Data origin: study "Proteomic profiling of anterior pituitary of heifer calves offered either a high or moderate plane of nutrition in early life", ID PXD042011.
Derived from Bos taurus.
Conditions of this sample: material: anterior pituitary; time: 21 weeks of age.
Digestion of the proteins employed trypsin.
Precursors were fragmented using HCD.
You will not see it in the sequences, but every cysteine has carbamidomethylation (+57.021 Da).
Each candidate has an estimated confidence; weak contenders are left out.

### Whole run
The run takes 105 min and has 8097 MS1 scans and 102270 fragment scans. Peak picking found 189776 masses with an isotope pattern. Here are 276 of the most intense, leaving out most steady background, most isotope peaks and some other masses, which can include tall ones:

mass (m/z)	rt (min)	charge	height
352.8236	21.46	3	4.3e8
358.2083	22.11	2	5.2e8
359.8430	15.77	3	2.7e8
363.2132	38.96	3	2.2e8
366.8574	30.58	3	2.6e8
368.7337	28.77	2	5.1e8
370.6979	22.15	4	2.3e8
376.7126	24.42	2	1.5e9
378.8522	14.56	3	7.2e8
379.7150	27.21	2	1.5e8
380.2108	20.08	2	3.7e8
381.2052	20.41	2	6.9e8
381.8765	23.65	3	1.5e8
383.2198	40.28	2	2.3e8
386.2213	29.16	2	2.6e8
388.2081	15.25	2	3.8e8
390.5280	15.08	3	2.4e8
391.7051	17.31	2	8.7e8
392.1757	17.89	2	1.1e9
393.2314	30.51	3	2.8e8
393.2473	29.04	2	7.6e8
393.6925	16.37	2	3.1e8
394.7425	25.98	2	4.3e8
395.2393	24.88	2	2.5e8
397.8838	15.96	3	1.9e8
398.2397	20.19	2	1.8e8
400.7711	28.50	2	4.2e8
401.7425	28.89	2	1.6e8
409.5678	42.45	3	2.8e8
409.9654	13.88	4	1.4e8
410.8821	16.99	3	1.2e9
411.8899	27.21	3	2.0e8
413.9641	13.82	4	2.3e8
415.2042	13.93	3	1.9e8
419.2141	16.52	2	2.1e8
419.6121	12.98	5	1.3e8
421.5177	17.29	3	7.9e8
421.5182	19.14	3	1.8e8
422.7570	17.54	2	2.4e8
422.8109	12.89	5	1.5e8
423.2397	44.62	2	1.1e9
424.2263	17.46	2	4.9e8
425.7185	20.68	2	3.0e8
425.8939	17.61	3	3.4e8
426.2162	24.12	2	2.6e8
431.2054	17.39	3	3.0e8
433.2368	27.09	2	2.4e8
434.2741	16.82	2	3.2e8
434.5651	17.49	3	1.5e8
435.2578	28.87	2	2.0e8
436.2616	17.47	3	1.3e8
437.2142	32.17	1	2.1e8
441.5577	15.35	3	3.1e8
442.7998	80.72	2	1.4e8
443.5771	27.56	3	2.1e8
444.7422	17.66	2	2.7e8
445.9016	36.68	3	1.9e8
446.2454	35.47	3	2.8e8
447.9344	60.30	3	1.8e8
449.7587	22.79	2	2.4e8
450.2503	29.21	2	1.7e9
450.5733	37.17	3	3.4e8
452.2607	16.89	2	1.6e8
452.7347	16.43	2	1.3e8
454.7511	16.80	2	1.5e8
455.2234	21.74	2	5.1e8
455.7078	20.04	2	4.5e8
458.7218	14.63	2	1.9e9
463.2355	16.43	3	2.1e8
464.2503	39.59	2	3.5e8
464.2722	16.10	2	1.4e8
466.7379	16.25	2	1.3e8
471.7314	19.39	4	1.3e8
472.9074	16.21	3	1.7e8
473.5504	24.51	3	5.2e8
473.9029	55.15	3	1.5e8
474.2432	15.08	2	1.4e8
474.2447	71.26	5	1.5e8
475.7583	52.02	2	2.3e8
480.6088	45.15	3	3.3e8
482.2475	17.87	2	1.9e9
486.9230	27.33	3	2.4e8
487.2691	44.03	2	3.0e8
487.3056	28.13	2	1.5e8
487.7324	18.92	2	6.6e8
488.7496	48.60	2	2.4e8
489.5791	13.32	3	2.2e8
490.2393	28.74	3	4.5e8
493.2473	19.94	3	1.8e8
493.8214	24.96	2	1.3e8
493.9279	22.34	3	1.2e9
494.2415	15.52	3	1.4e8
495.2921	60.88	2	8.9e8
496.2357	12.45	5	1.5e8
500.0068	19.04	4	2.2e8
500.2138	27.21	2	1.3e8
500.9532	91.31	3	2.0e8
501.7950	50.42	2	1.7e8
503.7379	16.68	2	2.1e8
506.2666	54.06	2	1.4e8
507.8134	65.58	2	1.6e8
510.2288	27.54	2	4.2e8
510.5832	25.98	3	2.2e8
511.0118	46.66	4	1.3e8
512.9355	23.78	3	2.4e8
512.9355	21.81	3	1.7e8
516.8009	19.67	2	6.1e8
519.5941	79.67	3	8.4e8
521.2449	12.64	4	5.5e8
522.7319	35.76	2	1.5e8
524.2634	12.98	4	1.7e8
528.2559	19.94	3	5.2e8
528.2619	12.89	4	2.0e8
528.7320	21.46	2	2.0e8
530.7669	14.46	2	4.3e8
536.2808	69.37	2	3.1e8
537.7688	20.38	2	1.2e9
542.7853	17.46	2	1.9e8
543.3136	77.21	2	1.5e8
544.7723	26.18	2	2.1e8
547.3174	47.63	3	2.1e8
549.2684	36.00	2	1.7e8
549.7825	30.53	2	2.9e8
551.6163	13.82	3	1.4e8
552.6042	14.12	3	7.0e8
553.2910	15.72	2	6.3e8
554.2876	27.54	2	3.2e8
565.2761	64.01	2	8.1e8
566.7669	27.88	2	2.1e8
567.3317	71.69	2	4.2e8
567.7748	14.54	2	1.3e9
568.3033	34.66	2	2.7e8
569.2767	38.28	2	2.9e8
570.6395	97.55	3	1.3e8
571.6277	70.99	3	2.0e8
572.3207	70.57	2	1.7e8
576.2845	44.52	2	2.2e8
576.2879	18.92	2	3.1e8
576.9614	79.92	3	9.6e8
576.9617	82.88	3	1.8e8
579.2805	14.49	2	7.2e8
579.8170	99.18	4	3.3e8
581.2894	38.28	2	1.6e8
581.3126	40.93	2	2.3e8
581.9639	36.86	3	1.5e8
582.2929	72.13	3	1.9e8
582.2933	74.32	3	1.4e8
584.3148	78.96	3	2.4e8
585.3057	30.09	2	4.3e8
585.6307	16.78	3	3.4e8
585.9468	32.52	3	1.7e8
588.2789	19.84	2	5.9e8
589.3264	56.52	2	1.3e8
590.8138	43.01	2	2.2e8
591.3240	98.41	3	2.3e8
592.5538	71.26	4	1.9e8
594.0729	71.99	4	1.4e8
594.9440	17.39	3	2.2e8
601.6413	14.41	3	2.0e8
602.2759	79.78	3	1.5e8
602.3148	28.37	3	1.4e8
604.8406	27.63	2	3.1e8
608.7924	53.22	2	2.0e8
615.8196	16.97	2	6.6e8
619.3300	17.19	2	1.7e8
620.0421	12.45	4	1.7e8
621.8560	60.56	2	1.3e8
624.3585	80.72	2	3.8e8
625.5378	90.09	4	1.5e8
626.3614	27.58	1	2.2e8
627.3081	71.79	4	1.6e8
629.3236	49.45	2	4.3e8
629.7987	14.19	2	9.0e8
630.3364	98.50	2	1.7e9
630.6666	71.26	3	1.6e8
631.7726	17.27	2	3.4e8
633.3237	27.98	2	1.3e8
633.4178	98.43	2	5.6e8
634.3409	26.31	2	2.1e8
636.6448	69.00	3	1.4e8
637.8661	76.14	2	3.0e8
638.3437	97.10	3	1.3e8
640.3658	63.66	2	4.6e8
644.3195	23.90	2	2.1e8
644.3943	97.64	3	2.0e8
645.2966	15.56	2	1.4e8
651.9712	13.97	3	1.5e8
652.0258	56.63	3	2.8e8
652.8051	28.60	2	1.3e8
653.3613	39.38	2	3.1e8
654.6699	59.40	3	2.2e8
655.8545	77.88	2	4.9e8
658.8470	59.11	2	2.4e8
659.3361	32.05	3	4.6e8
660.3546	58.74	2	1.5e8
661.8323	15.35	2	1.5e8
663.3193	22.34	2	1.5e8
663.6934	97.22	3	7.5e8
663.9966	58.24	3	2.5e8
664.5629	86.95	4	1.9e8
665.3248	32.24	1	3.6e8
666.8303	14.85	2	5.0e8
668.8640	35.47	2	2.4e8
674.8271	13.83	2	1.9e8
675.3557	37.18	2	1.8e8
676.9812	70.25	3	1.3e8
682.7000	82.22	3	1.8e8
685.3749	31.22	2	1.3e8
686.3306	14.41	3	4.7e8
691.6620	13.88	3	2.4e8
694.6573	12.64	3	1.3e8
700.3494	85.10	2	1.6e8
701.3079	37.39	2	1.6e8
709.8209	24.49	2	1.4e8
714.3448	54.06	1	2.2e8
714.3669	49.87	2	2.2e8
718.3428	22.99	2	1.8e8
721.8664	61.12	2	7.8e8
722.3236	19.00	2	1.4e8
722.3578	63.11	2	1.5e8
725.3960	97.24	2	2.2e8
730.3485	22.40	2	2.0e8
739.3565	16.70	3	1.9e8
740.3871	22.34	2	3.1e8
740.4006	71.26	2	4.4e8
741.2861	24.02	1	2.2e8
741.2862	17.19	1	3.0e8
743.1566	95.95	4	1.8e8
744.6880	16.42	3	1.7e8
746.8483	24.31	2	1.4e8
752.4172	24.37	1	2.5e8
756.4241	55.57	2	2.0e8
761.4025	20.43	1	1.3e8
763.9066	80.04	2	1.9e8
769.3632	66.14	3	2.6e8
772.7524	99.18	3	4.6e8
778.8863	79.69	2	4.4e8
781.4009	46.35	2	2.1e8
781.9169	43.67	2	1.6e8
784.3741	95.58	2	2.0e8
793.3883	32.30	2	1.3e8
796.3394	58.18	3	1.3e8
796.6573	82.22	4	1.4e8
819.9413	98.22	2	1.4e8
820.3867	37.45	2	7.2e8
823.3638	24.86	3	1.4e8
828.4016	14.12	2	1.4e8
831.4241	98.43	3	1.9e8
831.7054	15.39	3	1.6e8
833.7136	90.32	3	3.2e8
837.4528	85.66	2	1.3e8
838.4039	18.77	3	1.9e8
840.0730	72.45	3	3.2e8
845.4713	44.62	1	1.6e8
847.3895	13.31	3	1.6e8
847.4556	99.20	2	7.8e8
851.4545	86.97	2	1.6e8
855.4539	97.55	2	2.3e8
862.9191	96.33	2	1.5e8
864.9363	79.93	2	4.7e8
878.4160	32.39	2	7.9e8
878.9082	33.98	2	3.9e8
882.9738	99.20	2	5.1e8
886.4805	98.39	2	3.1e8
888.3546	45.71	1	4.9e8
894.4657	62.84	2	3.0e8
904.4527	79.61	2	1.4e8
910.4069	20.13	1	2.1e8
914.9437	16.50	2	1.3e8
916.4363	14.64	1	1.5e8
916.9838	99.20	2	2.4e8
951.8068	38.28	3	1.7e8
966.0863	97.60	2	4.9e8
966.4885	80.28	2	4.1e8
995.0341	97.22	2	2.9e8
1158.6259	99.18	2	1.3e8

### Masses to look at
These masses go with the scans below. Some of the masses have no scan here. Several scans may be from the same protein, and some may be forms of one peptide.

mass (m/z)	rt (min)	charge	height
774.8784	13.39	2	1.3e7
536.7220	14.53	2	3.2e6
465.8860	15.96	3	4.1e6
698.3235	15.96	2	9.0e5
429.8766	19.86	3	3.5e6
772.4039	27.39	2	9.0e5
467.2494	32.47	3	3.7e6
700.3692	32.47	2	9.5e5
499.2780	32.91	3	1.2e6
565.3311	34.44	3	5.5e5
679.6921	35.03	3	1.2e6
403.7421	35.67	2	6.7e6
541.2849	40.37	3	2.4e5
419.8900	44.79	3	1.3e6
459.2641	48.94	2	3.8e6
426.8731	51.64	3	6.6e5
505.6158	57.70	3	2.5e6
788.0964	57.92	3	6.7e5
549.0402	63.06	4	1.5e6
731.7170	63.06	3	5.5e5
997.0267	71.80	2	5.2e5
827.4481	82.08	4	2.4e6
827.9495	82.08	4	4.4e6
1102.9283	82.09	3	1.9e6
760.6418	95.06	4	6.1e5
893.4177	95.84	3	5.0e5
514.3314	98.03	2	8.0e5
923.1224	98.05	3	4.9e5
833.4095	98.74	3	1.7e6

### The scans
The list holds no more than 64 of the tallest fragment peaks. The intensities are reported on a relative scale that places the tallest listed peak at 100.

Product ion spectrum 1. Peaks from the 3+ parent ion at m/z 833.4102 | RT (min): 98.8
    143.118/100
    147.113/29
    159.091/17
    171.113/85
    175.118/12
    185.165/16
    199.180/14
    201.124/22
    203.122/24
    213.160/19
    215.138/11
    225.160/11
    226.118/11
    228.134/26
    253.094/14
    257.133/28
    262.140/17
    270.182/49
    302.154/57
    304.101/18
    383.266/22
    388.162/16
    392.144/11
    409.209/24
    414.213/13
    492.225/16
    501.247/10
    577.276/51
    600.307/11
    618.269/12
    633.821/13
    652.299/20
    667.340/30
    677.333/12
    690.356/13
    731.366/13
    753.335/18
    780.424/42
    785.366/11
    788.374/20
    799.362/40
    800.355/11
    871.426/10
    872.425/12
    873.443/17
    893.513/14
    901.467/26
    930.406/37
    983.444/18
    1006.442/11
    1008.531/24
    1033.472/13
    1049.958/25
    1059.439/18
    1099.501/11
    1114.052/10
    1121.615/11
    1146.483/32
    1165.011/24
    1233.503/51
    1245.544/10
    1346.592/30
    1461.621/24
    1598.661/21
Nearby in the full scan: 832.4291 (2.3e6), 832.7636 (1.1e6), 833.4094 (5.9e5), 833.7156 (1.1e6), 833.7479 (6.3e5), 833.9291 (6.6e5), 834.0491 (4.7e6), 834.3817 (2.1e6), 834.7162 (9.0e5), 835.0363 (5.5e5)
Rank 1: INWAMEDKQEMIDIIETVYR as its M+1 isotope, 90%
Marked peaks:
- 159.09: Imm-W
- 175.12: y_1
- 228.13: b_2
- 414.21: b_3
- 667.34: y_5
- 780.42: y_6
- 893.51: y_7
- 1008.53: y_8
- 1121.62: y_9
- 1245.54: b_10

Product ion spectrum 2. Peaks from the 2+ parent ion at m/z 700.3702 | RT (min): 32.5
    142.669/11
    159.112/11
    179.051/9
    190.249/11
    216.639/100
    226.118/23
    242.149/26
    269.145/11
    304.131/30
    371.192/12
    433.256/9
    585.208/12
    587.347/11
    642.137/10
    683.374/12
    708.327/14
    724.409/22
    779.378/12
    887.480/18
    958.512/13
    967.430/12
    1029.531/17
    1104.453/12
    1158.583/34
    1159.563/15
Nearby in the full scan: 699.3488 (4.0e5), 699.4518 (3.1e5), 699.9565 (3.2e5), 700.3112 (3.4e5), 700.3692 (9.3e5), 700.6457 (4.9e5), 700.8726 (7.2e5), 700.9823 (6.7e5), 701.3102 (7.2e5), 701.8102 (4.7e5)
Rank 1: LQEAAYHELVAR, 99%
Marked peaks:
- 242.15: b_2
- 371.19: b_3
- 587.35: y_5
- 724.41: y_6
- 887.48: y_7
- 958.51: y_8
- 1029.53: y_9
- 1158.58: y_10

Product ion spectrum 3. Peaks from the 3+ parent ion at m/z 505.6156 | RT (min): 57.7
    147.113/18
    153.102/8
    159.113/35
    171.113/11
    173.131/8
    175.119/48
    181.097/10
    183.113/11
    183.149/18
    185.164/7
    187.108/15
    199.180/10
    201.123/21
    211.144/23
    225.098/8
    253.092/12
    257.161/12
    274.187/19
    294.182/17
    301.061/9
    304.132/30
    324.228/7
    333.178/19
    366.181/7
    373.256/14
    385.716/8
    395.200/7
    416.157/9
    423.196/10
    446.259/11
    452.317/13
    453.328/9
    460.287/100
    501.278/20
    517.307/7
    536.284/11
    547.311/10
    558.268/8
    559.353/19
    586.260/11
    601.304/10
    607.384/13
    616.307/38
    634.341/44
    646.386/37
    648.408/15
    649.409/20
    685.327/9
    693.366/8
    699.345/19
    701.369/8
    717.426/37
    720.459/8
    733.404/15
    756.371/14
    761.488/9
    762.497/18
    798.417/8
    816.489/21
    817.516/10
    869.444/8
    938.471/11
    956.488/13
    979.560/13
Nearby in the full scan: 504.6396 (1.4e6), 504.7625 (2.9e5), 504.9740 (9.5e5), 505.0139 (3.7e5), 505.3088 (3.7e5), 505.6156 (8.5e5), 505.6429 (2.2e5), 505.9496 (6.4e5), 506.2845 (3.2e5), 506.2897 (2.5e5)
Rank 1: LGIDHYVASVSVVR, 99%
Marked peaks:
- 153.10: b_2-H2O
- 171.11: b_2
- 175.12: y_1
- 257.16: y_2-NH3
- 274.19: y_2
- 373.26: y_3
- 416.16: int. DHY
- 423.20: int. GIDH
- 460.29: y_4
- 536.28: b_5
- 559.35: y_5
- 646.39: y_6
- 699.35: b_6
- 701.37: y_13(2+)
- 717.43: y_7
- 798.42: b_7
- 816.49: y_8
- 869.44: b_8
- 938.47: b_9-H2O
- 956.49: b_9
- 979.56: y_9
Probably mixed in: EVVKPLLVSTLGEK [z=3] - y_1 147.11, y_3 333.18, y_4 446.26, y_5 547.31, y_6 634.34, y_7 733.40

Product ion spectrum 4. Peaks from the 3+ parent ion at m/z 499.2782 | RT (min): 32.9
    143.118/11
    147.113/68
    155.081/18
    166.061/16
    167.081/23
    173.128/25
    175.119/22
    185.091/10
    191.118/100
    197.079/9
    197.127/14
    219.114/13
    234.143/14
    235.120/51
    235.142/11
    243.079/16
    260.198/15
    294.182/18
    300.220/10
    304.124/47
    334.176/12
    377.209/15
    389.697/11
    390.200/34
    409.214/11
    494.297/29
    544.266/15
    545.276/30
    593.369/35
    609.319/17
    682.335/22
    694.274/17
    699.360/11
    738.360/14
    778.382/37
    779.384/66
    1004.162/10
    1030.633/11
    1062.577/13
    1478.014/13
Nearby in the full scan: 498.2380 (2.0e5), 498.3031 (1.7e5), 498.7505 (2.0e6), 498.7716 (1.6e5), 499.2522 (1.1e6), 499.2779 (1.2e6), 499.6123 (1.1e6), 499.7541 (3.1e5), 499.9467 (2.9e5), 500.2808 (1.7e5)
Rank 1: no confident match

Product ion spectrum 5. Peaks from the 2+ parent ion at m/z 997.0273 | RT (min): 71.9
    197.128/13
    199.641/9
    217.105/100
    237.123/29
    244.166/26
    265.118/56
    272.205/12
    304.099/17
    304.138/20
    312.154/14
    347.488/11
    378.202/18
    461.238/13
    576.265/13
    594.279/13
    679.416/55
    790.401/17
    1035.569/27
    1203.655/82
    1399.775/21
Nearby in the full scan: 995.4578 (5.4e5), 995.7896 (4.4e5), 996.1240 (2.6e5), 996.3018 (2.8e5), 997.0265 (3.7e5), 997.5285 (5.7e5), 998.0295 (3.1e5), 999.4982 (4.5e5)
Rank 1: TYITDPVPAPCVPPLQPK, 90%
Marked peaks:
- 197.13: int. PV
- 237.12: a_2
- 244.17: y_2
- 265.12: b_2
- 312.15: int. DPV
- 378.20: b_3
- 461.24: b_4-H2O
- 576.27: b_5-H2O
- 594.28: b_5
- 679.42: y_6
- 790.40: b_7
- 1035.57: y_9
- 1203.66: y_11
- 1399.78: y_13

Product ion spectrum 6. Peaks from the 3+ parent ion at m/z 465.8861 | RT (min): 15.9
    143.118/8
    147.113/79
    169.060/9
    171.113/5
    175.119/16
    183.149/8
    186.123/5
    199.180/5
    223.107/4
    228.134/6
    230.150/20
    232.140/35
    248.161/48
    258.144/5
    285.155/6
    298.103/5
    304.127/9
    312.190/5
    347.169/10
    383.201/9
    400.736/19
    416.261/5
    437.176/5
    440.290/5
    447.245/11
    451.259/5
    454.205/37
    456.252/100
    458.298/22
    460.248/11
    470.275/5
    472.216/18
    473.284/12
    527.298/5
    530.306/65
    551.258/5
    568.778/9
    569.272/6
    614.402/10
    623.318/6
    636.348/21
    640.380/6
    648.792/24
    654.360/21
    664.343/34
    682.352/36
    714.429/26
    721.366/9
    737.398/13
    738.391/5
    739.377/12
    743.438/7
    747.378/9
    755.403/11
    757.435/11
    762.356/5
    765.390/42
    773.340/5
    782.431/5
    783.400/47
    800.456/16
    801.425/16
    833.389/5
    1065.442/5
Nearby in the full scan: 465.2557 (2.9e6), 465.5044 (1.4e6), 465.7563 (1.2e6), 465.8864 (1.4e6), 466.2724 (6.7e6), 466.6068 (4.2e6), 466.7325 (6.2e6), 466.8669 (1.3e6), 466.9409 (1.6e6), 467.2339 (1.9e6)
Rank 1: VCNRNEYLDGR, 90%
Marked peaks:
- 175.12: y_1
- 232.14: y_2
- 347.17: y_3
- 460.25: y_4
- 568.78: y_9(2+)
- 623.32: y_5
- 648.79: y_10(2+)
- 773.34: b_6

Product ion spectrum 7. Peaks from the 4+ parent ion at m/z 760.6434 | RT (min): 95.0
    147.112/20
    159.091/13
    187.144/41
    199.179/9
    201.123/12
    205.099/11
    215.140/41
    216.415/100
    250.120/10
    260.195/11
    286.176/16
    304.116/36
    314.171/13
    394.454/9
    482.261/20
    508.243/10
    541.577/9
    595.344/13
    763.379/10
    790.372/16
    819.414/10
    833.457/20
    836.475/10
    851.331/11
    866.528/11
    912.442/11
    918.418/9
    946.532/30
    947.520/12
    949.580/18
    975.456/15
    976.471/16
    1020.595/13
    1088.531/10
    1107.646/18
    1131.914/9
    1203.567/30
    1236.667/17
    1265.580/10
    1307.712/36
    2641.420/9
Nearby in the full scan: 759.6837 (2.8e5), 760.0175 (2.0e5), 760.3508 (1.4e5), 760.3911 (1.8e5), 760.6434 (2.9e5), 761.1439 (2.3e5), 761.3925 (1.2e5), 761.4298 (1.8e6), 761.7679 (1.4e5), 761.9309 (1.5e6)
Rank 1: LREEFDQGLDVVLDDSQNVHDVAALLK as its M+1 isotope, 90%
Marked peaks:
- 147.11: y_1
- 187.14: y_3(2+)
- 260.20: y_2
- 314.17: int. DVV
- 595.34: y_11-H2O(2+)
- 790.37: b_6
- 819.41: y_15(2+)
- 918.42: b_7
- 975.46: b_8
- 1088.53: b_9
- 1203.57: b_10

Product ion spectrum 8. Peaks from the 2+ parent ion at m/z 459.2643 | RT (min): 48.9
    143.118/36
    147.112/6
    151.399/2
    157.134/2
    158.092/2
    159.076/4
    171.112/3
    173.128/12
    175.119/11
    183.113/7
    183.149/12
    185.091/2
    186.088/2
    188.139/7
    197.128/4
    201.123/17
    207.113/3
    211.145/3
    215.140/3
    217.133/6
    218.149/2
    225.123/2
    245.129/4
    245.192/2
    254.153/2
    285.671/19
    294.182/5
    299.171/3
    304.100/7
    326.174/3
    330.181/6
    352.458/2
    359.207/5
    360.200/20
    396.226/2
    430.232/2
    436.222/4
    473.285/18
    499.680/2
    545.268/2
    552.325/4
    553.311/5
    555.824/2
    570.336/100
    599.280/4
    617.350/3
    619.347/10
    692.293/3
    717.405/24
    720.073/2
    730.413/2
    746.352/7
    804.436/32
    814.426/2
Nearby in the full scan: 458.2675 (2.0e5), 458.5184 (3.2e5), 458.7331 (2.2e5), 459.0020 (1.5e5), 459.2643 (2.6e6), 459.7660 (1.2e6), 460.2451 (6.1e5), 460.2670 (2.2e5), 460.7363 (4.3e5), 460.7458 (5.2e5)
Rank 1: ISFPIGQR, 99%
Marked peaks:
- 143.12: int. IG-CO
- 158.09: y_1-NH3
- 171.11: int. IG
- 173.13: a_2
- 175.12: y_1
- 183.11: b_2-H2O
- 183.15: int. PI-CO
- 186.09: int. GQ
- 201.12: b_2
- 211.15: int. PI
- 217.13: int. FP-CO
- 245.13: int. FP
- 285.67: y_5(2+)
- 299.17: int. IGQ
- 330.18: b_3-H2O
- 359.21: y_6(2+)
- 360.20: y_3
- 396.23: int. PIGQ
- 473.29: y_4
- 553.31: y_5-NH3
- 570.34: y_5
- 717.41: y_6
- 804.44: y_7

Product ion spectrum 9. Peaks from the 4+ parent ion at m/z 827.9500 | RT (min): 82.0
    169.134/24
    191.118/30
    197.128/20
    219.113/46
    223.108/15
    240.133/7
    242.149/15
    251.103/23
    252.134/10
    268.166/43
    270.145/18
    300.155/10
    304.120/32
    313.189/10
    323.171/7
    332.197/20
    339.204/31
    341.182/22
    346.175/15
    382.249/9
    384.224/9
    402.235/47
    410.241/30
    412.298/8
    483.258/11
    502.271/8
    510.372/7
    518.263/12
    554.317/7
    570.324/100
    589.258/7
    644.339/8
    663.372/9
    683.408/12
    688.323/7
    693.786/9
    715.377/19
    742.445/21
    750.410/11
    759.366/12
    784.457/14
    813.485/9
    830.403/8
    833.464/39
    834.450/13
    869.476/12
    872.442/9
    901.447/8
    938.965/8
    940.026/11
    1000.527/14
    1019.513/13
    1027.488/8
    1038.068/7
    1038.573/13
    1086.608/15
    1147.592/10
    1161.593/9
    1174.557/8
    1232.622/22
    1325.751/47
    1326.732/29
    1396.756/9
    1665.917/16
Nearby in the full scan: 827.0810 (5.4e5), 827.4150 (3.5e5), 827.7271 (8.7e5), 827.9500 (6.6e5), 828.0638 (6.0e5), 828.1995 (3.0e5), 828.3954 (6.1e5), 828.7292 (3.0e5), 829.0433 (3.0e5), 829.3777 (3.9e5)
Rank 1: AFLADPSAFVAAAPVAAAPTAAPAATTAAPAKVEAK as its M+2 isotope, 90%
Marked peaks:
- 169.13: int. PV-CO
- 191.12: a_2
- 197.13: int. PV
- 219.11: b_2
- 240.13: int. AAP
- 242.15: int. VAA
- 252.13: int. APT-H2O
- 268.17: int. APV
- 270.15: int. APT
- 300.16: int. LAD
- 313.19: int. VAAA
- 332.20: b_3
- 339.20: int. AAPV
- 341.18: int. AAPT
- 410.24: y_13(3+)
- 518.26: b_5
- 570.32: y_12-H2O(2+)
- 663.37: y_14(2+)
- 742.45: y_7
- 813.49: y_8
- 833.46: y_18(2+)
- 940.03: y_21(2+)
- 1019.51: b_10
- 1038.07: y_23(2+)
- 1038.57: y_23(2+) iso1
- 1086.61: y_11
- 1161.59: b_12
- 1232.62: b_13
- 1325.75: y_14
- 1396.76: y_15
- 1665.92: y_18

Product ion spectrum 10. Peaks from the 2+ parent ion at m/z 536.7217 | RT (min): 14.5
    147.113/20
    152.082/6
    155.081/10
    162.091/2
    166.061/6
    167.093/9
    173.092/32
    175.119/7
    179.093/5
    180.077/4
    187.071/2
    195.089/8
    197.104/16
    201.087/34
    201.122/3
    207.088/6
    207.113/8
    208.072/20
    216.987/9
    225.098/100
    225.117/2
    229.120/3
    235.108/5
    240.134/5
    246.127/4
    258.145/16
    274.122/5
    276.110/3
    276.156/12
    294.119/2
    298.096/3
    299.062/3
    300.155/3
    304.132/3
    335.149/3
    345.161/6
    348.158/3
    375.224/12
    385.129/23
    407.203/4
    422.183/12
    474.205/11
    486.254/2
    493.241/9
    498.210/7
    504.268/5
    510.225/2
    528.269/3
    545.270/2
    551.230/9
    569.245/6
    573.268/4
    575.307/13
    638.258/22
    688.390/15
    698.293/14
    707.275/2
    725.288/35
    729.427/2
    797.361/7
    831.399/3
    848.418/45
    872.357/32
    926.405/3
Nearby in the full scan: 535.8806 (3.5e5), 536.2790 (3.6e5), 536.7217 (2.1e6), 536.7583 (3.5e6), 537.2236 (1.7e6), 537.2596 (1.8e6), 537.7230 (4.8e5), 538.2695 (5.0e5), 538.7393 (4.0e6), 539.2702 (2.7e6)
Rank 1: AEFSSESCR, 99%
Marked peaks:
- 173.09: a_2
- 175.12: y_1
- 201.09: b_2
- 335.15: y_2
- 348.16: b_3
- 422.18: y_3
- 551.23: y_4
- 638.26: y_5
- 707.28: y_6-H2O
- 725.29: y_6
- 872.36: y_7

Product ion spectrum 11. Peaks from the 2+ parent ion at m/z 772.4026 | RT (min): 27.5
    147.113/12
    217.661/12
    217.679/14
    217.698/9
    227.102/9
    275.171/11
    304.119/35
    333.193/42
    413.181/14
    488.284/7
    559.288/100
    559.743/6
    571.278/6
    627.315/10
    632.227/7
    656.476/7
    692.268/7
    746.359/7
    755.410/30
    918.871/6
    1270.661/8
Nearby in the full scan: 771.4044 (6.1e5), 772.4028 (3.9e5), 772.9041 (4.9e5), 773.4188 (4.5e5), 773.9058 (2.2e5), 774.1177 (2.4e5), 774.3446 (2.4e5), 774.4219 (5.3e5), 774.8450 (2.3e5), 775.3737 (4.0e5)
Rank 1: LGVDDAVKEENVQK, 90%
Marked peaks:
- 147.11: y_1
- 275.17: y_2
- 488.28: y_4
- 571.28: b_6
- 746.36: y_6

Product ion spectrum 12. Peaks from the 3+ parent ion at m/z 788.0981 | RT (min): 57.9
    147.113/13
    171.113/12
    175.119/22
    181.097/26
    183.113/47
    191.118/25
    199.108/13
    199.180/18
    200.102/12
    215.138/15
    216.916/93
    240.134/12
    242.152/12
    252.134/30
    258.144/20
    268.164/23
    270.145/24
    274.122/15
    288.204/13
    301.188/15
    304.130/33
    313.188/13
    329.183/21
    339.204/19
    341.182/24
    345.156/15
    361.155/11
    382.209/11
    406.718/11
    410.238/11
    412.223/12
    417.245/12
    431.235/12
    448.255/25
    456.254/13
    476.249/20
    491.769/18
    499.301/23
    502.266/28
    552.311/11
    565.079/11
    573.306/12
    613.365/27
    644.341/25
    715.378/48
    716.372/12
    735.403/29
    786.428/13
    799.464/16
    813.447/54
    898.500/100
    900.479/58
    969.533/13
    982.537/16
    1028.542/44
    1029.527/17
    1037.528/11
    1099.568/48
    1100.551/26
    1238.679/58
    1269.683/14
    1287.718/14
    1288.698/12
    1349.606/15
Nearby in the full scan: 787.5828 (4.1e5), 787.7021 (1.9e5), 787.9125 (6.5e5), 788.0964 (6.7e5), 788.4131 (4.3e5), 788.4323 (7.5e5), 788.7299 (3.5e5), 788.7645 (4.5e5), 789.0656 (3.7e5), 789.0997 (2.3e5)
Rank 1: PSAFVAAAPVAAAPTAAPAATTAAPAK, 90%
Marked peaks:
- 147.11: y_1
- 240.13: int. AAP
- 242.15: int. VAA
- 252.13: int. APT-H2O
- 268.16: int. APV
- 270.15: int. APT
- 313.19: int. VAAA
- 339.20: int. AAPV
- 341.18: int. AAPT
- 410.24: int. PVAAA
- 502.27: b_5
- 573.31: b_6
- 644.34: b_7
- 715.38: b_8
- 898.50: y_10
- 969.53: y_11
- 982.54: b_11
- 1238.68: y_14

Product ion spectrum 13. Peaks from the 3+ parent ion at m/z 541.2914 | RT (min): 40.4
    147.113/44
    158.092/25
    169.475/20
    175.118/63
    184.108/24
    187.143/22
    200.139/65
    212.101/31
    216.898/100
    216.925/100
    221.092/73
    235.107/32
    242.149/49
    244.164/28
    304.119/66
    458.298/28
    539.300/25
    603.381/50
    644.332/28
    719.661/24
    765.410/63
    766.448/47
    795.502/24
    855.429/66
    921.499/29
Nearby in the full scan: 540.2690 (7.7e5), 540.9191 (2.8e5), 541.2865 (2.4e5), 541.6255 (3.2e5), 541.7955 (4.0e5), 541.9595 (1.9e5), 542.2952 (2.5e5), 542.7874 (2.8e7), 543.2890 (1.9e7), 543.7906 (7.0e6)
Rank 1: no peptide assigned

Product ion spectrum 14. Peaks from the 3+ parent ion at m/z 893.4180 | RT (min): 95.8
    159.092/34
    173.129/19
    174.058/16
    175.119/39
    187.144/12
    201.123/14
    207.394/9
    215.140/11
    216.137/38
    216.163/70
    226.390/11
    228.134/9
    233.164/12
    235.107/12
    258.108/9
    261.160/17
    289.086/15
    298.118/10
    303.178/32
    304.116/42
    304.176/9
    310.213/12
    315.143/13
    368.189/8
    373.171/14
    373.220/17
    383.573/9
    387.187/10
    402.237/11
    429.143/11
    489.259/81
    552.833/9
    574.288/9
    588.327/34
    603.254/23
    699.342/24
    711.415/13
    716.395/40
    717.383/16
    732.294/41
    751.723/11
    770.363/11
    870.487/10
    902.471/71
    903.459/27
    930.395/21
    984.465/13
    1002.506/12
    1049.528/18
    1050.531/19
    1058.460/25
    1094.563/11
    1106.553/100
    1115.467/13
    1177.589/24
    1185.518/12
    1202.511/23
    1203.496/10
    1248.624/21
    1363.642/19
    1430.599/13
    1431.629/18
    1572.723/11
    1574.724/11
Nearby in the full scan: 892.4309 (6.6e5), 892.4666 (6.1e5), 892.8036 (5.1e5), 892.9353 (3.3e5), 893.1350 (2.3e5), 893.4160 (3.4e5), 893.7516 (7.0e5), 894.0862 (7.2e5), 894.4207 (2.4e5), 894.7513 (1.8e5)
Rank 1: [+42.0106]-MDSAREPTQGSLDAAGFWQVWQR, 99%
Marked peaks:
- 159.09: Imm-W
- 173.13: int. SL-CO
- 174.06: b_1
- 175.12: y_1
- 201.12: int. SL
- 228.13: int. QV
- 258.11: int. DAA
- 289.09: b_2
- 303.18: y_2
- 315.14: int. WQ
- 373.17: int. GSLD
- 387.19: int. SLDA
- 429.14: b_4-H2O
- 489.26: y_3
- 588.33: y_4
- 603.25: b_5
- 716.40: y_5
- 732.29: b_6
- 902.47: y_6
- 930.40: b_8
- 1049.53: y_7
- 1050.53: y_7 iso1
- 1058.46: b_9
- 1106.55: y_8
- 1115.47: b_10
- 1177.59: y_9
- 1202.51: b_11
- 1248.62: y_10
- 1363.64: y_11
- 1430.60: b_13
- 1572.72: b_15

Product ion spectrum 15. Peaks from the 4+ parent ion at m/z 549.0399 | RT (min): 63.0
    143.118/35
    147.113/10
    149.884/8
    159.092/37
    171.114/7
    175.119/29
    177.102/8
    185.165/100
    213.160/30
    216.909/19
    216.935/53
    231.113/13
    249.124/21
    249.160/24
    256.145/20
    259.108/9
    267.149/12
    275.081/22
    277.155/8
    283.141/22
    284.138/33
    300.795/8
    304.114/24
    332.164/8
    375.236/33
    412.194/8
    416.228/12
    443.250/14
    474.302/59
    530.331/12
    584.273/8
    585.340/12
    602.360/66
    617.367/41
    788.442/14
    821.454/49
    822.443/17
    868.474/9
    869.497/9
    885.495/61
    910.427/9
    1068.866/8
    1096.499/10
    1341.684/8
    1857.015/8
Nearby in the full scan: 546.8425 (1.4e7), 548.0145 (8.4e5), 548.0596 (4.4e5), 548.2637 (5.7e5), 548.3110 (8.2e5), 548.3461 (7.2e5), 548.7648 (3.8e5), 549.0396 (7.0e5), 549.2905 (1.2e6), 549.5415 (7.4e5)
Rank 1: IVGGCVSKPHSWPWQVSLR, 90%
Marked peaks:
- 159.09: Imm-W
- 175.12: y_1
- 185.17: a_2
- 213.16: b_2
- 256.15: int. WP-CO
- 275.08: int. GGC
- 284.14: int. WP
- 375.24: y_3
- 443.25: y_7(2+)
- 474.30: y_4
- 585.34: y_5-NH3
- 602.36: y_5
- 788.44: y_6
- 868.47: y_7-NH3
- 885.50: y_7

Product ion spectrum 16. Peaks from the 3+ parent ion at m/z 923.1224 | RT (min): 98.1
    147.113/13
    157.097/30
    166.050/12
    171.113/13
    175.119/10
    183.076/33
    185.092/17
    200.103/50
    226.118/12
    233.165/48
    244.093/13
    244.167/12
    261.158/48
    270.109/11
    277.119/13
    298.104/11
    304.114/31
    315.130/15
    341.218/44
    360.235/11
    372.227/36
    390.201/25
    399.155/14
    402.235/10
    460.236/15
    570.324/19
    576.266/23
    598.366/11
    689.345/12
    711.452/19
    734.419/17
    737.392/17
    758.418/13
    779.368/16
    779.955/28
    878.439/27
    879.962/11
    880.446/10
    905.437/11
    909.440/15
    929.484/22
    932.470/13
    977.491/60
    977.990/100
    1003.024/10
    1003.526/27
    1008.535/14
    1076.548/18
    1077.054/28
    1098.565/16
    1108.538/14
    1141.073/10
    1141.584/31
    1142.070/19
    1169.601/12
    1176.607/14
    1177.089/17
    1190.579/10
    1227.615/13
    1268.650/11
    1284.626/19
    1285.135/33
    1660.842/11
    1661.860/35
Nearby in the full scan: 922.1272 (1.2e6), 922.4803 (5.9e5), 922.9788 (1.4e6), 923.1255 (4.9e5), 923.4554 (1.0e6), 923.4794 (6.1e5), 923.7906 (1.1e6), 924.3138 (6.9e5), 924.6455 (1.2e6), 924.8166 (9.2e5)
Rank 1: AQDTAEFFFEDVRLPAGALLGEENK, 99%
Marked peaks:
- 147.11: y_1
- 183.08: b_2-NH3
- 200.10: b_2
- 226.12: int. PAG
- 261.16: y_2
- 298.10: b_3-NH3
- 315.13: b_3
- 390.20: y_3
- 399.16: b_4-NH3
- 576.27: y_5
- 689.35: y_6
- 929.48: y_17(2+)
- 1003.02: y_18(2+)
- 1076.55: y_19(2+)
- 1077.05: y_19(2+) iso1
- 1098.57: y_11
- 1141.07: y_20(2+)
- 1176.61: y_21(2+)
- 1284.63: y_23(2+)
- 1285.14: y_23(2+) iso1

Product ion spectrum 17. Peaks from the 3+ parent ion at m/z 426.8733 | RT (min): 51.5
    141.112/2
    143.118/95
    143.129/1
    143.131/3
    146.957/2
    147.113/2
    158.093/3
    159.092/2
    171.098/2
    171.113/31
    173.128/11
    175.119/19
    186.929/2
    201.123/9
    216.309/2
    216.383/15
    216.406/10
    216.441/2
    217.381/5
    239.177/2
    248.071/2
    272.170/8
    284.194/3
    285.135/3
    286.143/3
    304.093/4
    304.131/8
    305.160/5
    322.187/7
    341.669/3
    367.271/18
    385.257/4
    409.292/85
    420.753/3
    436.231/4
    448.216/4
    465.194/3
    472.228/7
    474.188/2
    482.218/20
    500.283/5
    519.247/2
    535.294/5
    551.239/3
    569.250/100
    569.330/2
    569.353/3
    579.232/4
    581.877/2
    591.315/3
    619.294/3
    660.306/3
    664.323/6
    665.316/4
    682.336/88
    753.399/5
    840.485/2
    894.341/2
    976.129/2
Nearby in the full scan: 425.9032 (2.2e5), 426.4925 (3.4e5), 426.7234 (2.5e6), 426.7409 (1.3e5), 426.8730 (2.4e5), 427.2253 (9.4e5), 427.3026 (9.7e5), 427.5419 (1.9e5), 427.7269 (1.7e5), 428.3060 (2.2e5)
Rank 1: RWEFCDIPR, 90%
Marked peaks:
- 158.09: y_1-NH3
- 159.09: Imm-W
- 175.12: y_1
- 272.17: y_2
- 385.26: y_3
- 472.23: b_3
- 500.28: y_4
- 619.29: b_4
- 660.31: y_5
- 894.34: b_6

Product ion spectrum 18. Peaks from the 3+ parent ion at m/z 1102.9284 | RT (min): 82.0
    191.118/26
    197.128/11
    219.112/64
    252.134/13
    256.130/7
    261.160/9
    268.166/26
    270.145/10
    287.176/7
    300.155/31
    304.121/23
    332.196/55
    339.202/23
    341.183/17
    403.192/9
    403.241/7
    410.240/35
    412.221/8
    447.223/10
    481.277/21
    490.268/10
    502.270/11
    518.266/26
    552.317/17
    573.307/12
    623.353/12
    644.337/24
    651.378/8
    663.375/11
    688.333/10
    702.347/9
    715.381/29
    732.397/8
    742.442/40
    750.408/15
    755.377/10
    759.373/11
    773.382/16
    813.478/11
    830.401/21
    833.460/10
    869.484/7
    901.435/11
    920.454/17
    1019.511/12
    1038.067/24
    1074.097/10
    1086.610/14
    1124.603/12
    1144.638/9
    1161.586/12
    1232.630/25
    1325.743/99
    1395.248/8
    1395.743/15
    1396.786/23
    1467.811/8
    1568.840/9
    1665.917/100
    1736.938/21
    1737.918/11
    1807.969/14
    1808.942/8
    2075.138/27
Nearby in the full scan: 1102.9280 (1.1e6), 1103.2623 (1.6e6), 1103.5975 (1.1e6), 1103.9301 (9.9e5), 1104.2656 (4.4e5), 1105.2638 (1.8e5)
Rank 1: AFLADPSAFVAAAPVAAAPTAAPAATTAAPAKVEAK, 99%
Marked peaks:
- 191.12: a_2
- 197.13: int. PV
- 219.11: b_2
- 252.13: int. APT-H2O
- 256.13: int. PSA
- 261.16: int. FL
- 268.17: int. APV
- 270.15: int. APT
- 300.16: int. LAD
- 332.20: b_3
- 339.20: int. AAPV
- 341.18: int. AAPT
- 403.24: b_4
- 410.24: int. PVAAA
- 447.22: int. FLAD
- 490.27: a_5
- 518.27: b_5
- 663.38: y_14(2+)
- 702.35: b_7
- 742.44: y_7
- 755.38: b_8-H2O
- 773.38: b_8
- 813.48: y_8
- 833.46: y_18(2+)
- 920.45: b_9
- 1019.51: b_10
- 1038.07: y_23(2+)
- 1086.61: y_11
- 1144.64: y_26(2+)
- 1161.59: b_12
- 1232.63: b_13
- 1325.74: y_14
- 1395.25: y_31(2+)
- 1395.74: y_31(2+) iso1
- 1396.79: y_15
- 1467.81: y_16
- 1568.84: y_17
- 1665.92: y_18
- 1736.94: y_19
- 1807.97: y_20
- 2075.14: y_23

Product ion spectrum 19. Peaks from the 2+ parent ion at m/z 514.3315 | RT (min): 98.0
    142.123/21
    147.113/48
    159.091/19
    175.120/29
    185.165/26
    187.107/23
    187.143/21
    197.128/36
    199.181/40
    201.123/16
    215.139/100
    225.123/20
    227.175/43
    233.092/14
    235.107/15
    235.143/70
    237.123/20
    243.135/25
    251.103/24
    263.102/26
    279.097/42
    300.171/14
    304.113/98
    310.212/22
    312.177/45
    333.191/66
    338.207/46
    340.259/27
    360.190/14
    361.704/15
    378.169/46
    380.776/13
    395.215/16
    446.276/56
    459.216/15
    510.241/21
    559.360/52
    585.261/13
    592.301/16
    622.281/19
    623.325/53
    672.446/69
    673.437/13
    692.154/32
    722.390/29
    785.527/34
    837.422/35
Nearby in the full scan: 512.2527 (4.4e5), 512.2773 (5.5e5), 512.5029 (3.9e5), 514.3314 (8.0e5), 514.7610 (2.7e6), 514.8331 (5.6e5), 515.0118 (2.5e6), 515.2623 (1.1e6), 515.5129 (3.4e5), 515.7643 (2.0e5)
Rank 1: ELILLLWK, 99%
Marked peaks:
- 147.11: y_1
- 159.09: Imm-W
- 215.14: a_2
- 225.12: b_2-H2O
- 243.14: b_2
- 333.19: y_2
- 338.21: b_3-H2O
- 340.26: int. LIL
- 446.28: y_3
- 559.36: y_4
- 672.45: y_5
- 785.53: y_6

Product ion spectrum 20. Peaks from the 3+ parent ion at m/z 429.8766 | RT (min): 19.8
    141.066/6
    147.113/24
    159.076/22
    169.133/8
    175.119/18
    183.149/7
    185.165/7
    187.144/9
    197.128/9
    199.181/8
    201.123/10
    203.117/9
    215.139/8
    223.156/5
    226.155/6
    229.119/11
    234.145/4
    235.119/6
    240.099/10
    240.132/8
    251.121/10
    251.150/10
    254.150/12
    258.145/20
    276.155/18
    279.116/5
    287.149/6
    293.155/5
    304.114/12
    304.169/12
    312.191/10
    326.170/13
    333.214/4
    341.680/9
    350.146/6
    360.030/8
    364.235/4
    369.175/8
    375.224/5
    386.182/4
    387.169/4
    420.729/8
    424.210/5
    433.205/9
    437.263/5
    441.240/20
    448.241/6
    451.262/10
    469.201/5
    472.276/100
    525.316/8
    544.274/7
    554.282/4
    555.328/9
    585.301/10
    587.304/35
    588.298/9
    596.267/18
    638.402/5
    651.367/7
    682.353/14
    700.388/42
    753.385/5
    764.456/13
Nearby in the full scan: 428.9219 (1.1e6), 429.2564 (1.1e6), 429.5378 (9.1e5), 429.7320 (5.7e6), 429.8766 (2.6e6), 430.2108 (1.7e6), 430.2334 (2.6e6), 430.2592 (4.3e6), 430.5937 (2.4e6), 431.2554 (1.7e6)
Rank 1: QQFMAPHDVSK, 90%
Marked peaks:
- 147.11: y_1
- 234.15: y_2
- 240.10: b_2-NH3
- 293.16: y_5(2+)
- 333.21: y_3
- 341.68: y_6(2+)
- 386.18: b_3-H2O
- 387.17: b_3-NH3
- 448.24: y_4
- 469.20: b_8-H2O(2+)
- 585.30: y_5
- 682.35: y_6
- 753.39: y_7
Probably mixed in: GTLDPVEK [z=2] - b_2 159.08, y_2 276.16, y_3 375.22, y_4 472.28, y_5 587.30, y_6 700.39

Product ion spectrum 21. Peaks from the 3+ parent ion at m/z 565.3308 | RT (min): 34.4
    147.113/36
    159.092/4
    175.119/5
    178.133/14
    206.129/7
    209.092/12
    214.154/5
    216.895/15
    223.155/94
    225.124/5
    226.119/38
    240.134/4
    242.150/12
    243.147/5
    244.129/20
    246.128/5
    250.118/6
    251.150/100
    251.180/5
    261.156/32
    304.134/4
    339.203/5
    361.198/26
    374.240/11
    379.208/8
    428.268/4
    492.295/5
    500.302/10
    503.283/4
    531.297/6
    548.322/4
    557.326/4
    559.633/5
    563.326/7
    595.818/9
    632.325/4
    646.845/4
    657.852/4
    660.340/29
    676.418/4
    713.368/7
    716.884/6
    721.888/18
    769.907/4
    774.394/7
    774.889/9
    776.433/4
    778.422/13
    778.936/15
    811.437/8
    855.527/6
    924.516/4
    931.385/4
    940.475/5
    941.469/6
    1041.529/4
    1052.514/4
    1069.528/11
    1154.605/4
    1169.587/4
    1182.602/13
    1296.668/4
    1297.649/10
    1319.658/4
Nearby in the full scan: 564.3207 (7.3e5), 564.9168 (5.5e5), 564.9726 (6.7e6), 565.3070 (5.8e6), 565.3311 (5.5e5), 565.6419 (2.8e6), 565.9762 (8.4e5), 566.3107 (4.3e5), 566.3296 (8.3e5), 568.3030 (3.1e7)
Rank 1: RMVIPNQPPLTATKK, 90%
Marked peaks:
- 147.11: y_1
- 428.27: y_8(2+)
- 492.30: y_9(2+)
- 500.30: b_4
- 855.53: y_8

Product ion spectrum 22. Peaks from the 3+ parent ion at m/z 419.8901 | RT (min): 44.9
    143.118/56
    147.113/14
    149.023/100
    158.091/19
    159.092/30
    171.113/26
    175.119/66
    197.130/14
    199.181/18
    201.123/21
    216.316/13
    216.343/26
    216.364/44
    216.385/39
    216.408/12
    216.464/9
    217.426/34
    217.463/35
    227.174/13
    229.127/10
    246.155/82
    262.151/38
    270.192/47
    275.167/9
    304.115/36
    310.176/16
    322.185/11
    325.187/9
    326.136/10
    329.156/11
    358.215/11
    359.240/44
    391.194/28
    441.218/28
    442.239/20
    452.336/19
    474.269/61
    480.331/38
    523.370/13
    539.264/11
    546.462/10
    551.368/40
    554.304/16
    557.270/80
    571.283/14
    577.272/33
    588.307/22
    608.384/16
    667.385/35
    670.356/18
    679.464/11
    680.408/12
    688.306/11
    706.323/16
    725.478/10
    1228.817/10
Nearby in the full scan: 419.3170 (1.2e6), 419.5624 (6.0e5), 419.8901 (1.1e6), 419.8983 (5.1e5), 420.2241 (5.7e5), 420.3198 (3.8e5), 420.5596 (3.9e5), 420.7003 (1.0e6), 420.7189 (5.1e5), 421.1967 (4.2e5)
Rank 1: DGRLDLNDLAR, 99%
Marked peaks:
- 158.09: y_1-NH3
- 175.12: y_1
- 229.13: y_2-NH3
- 246.16: y_2
- 329.16: b_3
- 359.24: y_3
- 442.24: b_4
- 474.27: y_4
- 539.26: b_5-H2O
- 557.27: b_5
- 571.28: y_5-NH3
- 588.31: y_5
- 670.36: b_6

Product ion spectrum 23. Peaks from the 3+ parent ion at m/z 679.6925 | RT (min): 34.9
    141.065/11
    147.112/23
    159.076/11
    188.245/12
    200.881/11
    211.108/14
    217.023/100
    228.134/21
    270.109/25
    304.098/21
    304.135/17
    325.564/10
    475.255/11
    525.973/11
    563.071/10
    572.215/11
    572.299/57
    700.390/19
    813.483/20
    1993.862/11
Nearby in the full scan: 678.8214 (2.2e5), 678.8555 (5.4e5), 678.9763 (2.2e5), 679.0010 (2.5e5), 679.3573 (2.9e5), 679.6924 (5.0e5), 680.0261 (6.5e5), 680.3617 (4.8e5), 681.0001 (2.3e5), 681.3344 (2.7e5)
Rank 1: ASELGHSLNESVLKPAQEK, 90%
Marked peaks:
- 141.07: b_2-H2O
- 147.11: y_1
- 159.08: b_2
- 228.13: int. LN
- 270.11: b_3-H2O
- 475.26: y_4
- 572.30: y_5
- 700.39: y_6
- 813.48: y_7

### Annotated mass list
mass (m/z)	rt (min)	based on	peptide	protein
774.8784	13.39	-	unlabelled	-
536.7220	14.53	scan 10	AEFSSESCR	SELENOF
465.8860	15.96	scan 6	VCNRNEYLDGR	PLG
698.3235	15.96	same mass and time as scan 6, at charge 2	VCNRNEYLDGR	PLG
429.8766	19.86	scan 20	QQFMAPHDVSK	SCGN
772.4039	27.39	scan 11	LGVDDAVKEENVQK	SCGN
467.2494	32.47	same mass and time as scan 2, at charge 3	LQEAAYHELVAR	ARHGAP36
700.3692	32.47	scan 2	LQEAAYHELVAR	ARHGAP36
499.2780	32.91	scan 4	unlabelled	-
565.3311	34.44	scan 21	RMVIPNQPPLTATKK	LPP
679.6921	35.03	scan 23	ASELGHSLNESVLKPAQEK	ARFGAP1
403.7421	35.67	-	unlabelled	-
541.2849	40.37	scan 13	unlabelled	-
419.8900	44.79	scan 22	DGRLDLNDLAR	SCGN
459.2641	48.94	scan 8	ISFPIGQR	ARHGAP36
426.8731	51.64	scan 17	RWEFCDIPR	PLG
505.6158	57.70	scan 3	LGIDHYVASVSVVR	ARHGAP36
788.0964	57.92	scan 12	PSAFVAAAPVAAAPTAAPAATTAAPAK	a variant or close relative of RPLP0
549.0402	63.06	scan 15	IVGGCVSKPHSWPWQVSLR	PLG
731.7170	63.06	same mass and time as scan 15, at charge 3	IVGGCVSKPHSWPWQVSLR	PLG
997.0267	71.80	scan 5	TYITDPVPAPCVPPLQPK	LPP
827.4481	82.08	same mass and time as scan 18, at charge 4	AFLADPSAFVAAAPVAAAPTAAPAATTAAPAKVEAK	a variant or close relative of RPLP0
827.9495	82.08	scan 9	AFLADPSAFVAAAPVAAAPTAAPAATTAAPAKVEAK as its M+2 isotope	a variant or close relative of RPLP0
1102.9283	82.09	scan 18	AFLADPSAFVAAAPVAAAPTAAPAATTAAPAKVEAK	a variant or close relative of RPLP0
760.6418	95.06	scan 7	LREEFDQGLDVVLDDSQNVHDVAALLK as its M+1 isotope	ARHGAP36
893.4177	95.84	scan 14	[+42.0106]-MDSAREPTQGSLDAAGFWQVWQR	SCGN
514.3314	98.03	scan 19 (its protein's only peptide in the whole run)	ELILLLWK	ESRP1 (rests on one peptide)
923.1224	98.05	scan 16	AQDTAEFFFEDVRLPAGALLGEENK	ACADL
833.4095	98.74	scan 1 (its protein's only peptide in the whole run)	INWAMEDKQEMIDIIETVYR as its M+1 isotope	TXNL4A (rests on one peptide)

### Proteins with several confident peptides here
- Scans 2, 3, 7 and 8: 4 peptides of Rho GTPase-activating protein 36 (ARHGAP36, A7MB27). These scans cover residues 45-56, 194-201, 252-278 and 386-399 of its 530 residues.
- Scans 5 and 21: 2 peptides of LIM domain containing preferred translocation partner in lipoma (LPP, E1BMD6). These scans cover residues 163-177 and 356-373 of its 614 residues.
- Scans 6, 15 and 17: 3 peptides of Plasminogen (PLG, P06868). These scans cover residues 260-268, 584-602 and 730-740 of its 812 residues.
- Scans 9, 12 and 18: 2 peptides of Large ribosomal subunit protein uL10 (RPLP0, Q95140) or of its close relatives.
- Scans 11, 14, 20 and 22: 4 peptides of Secretagogin (SCGN, A5PJN0). These scans cover residues 1-23, 48-61, 64-74 and 166-176 of its 276 residues.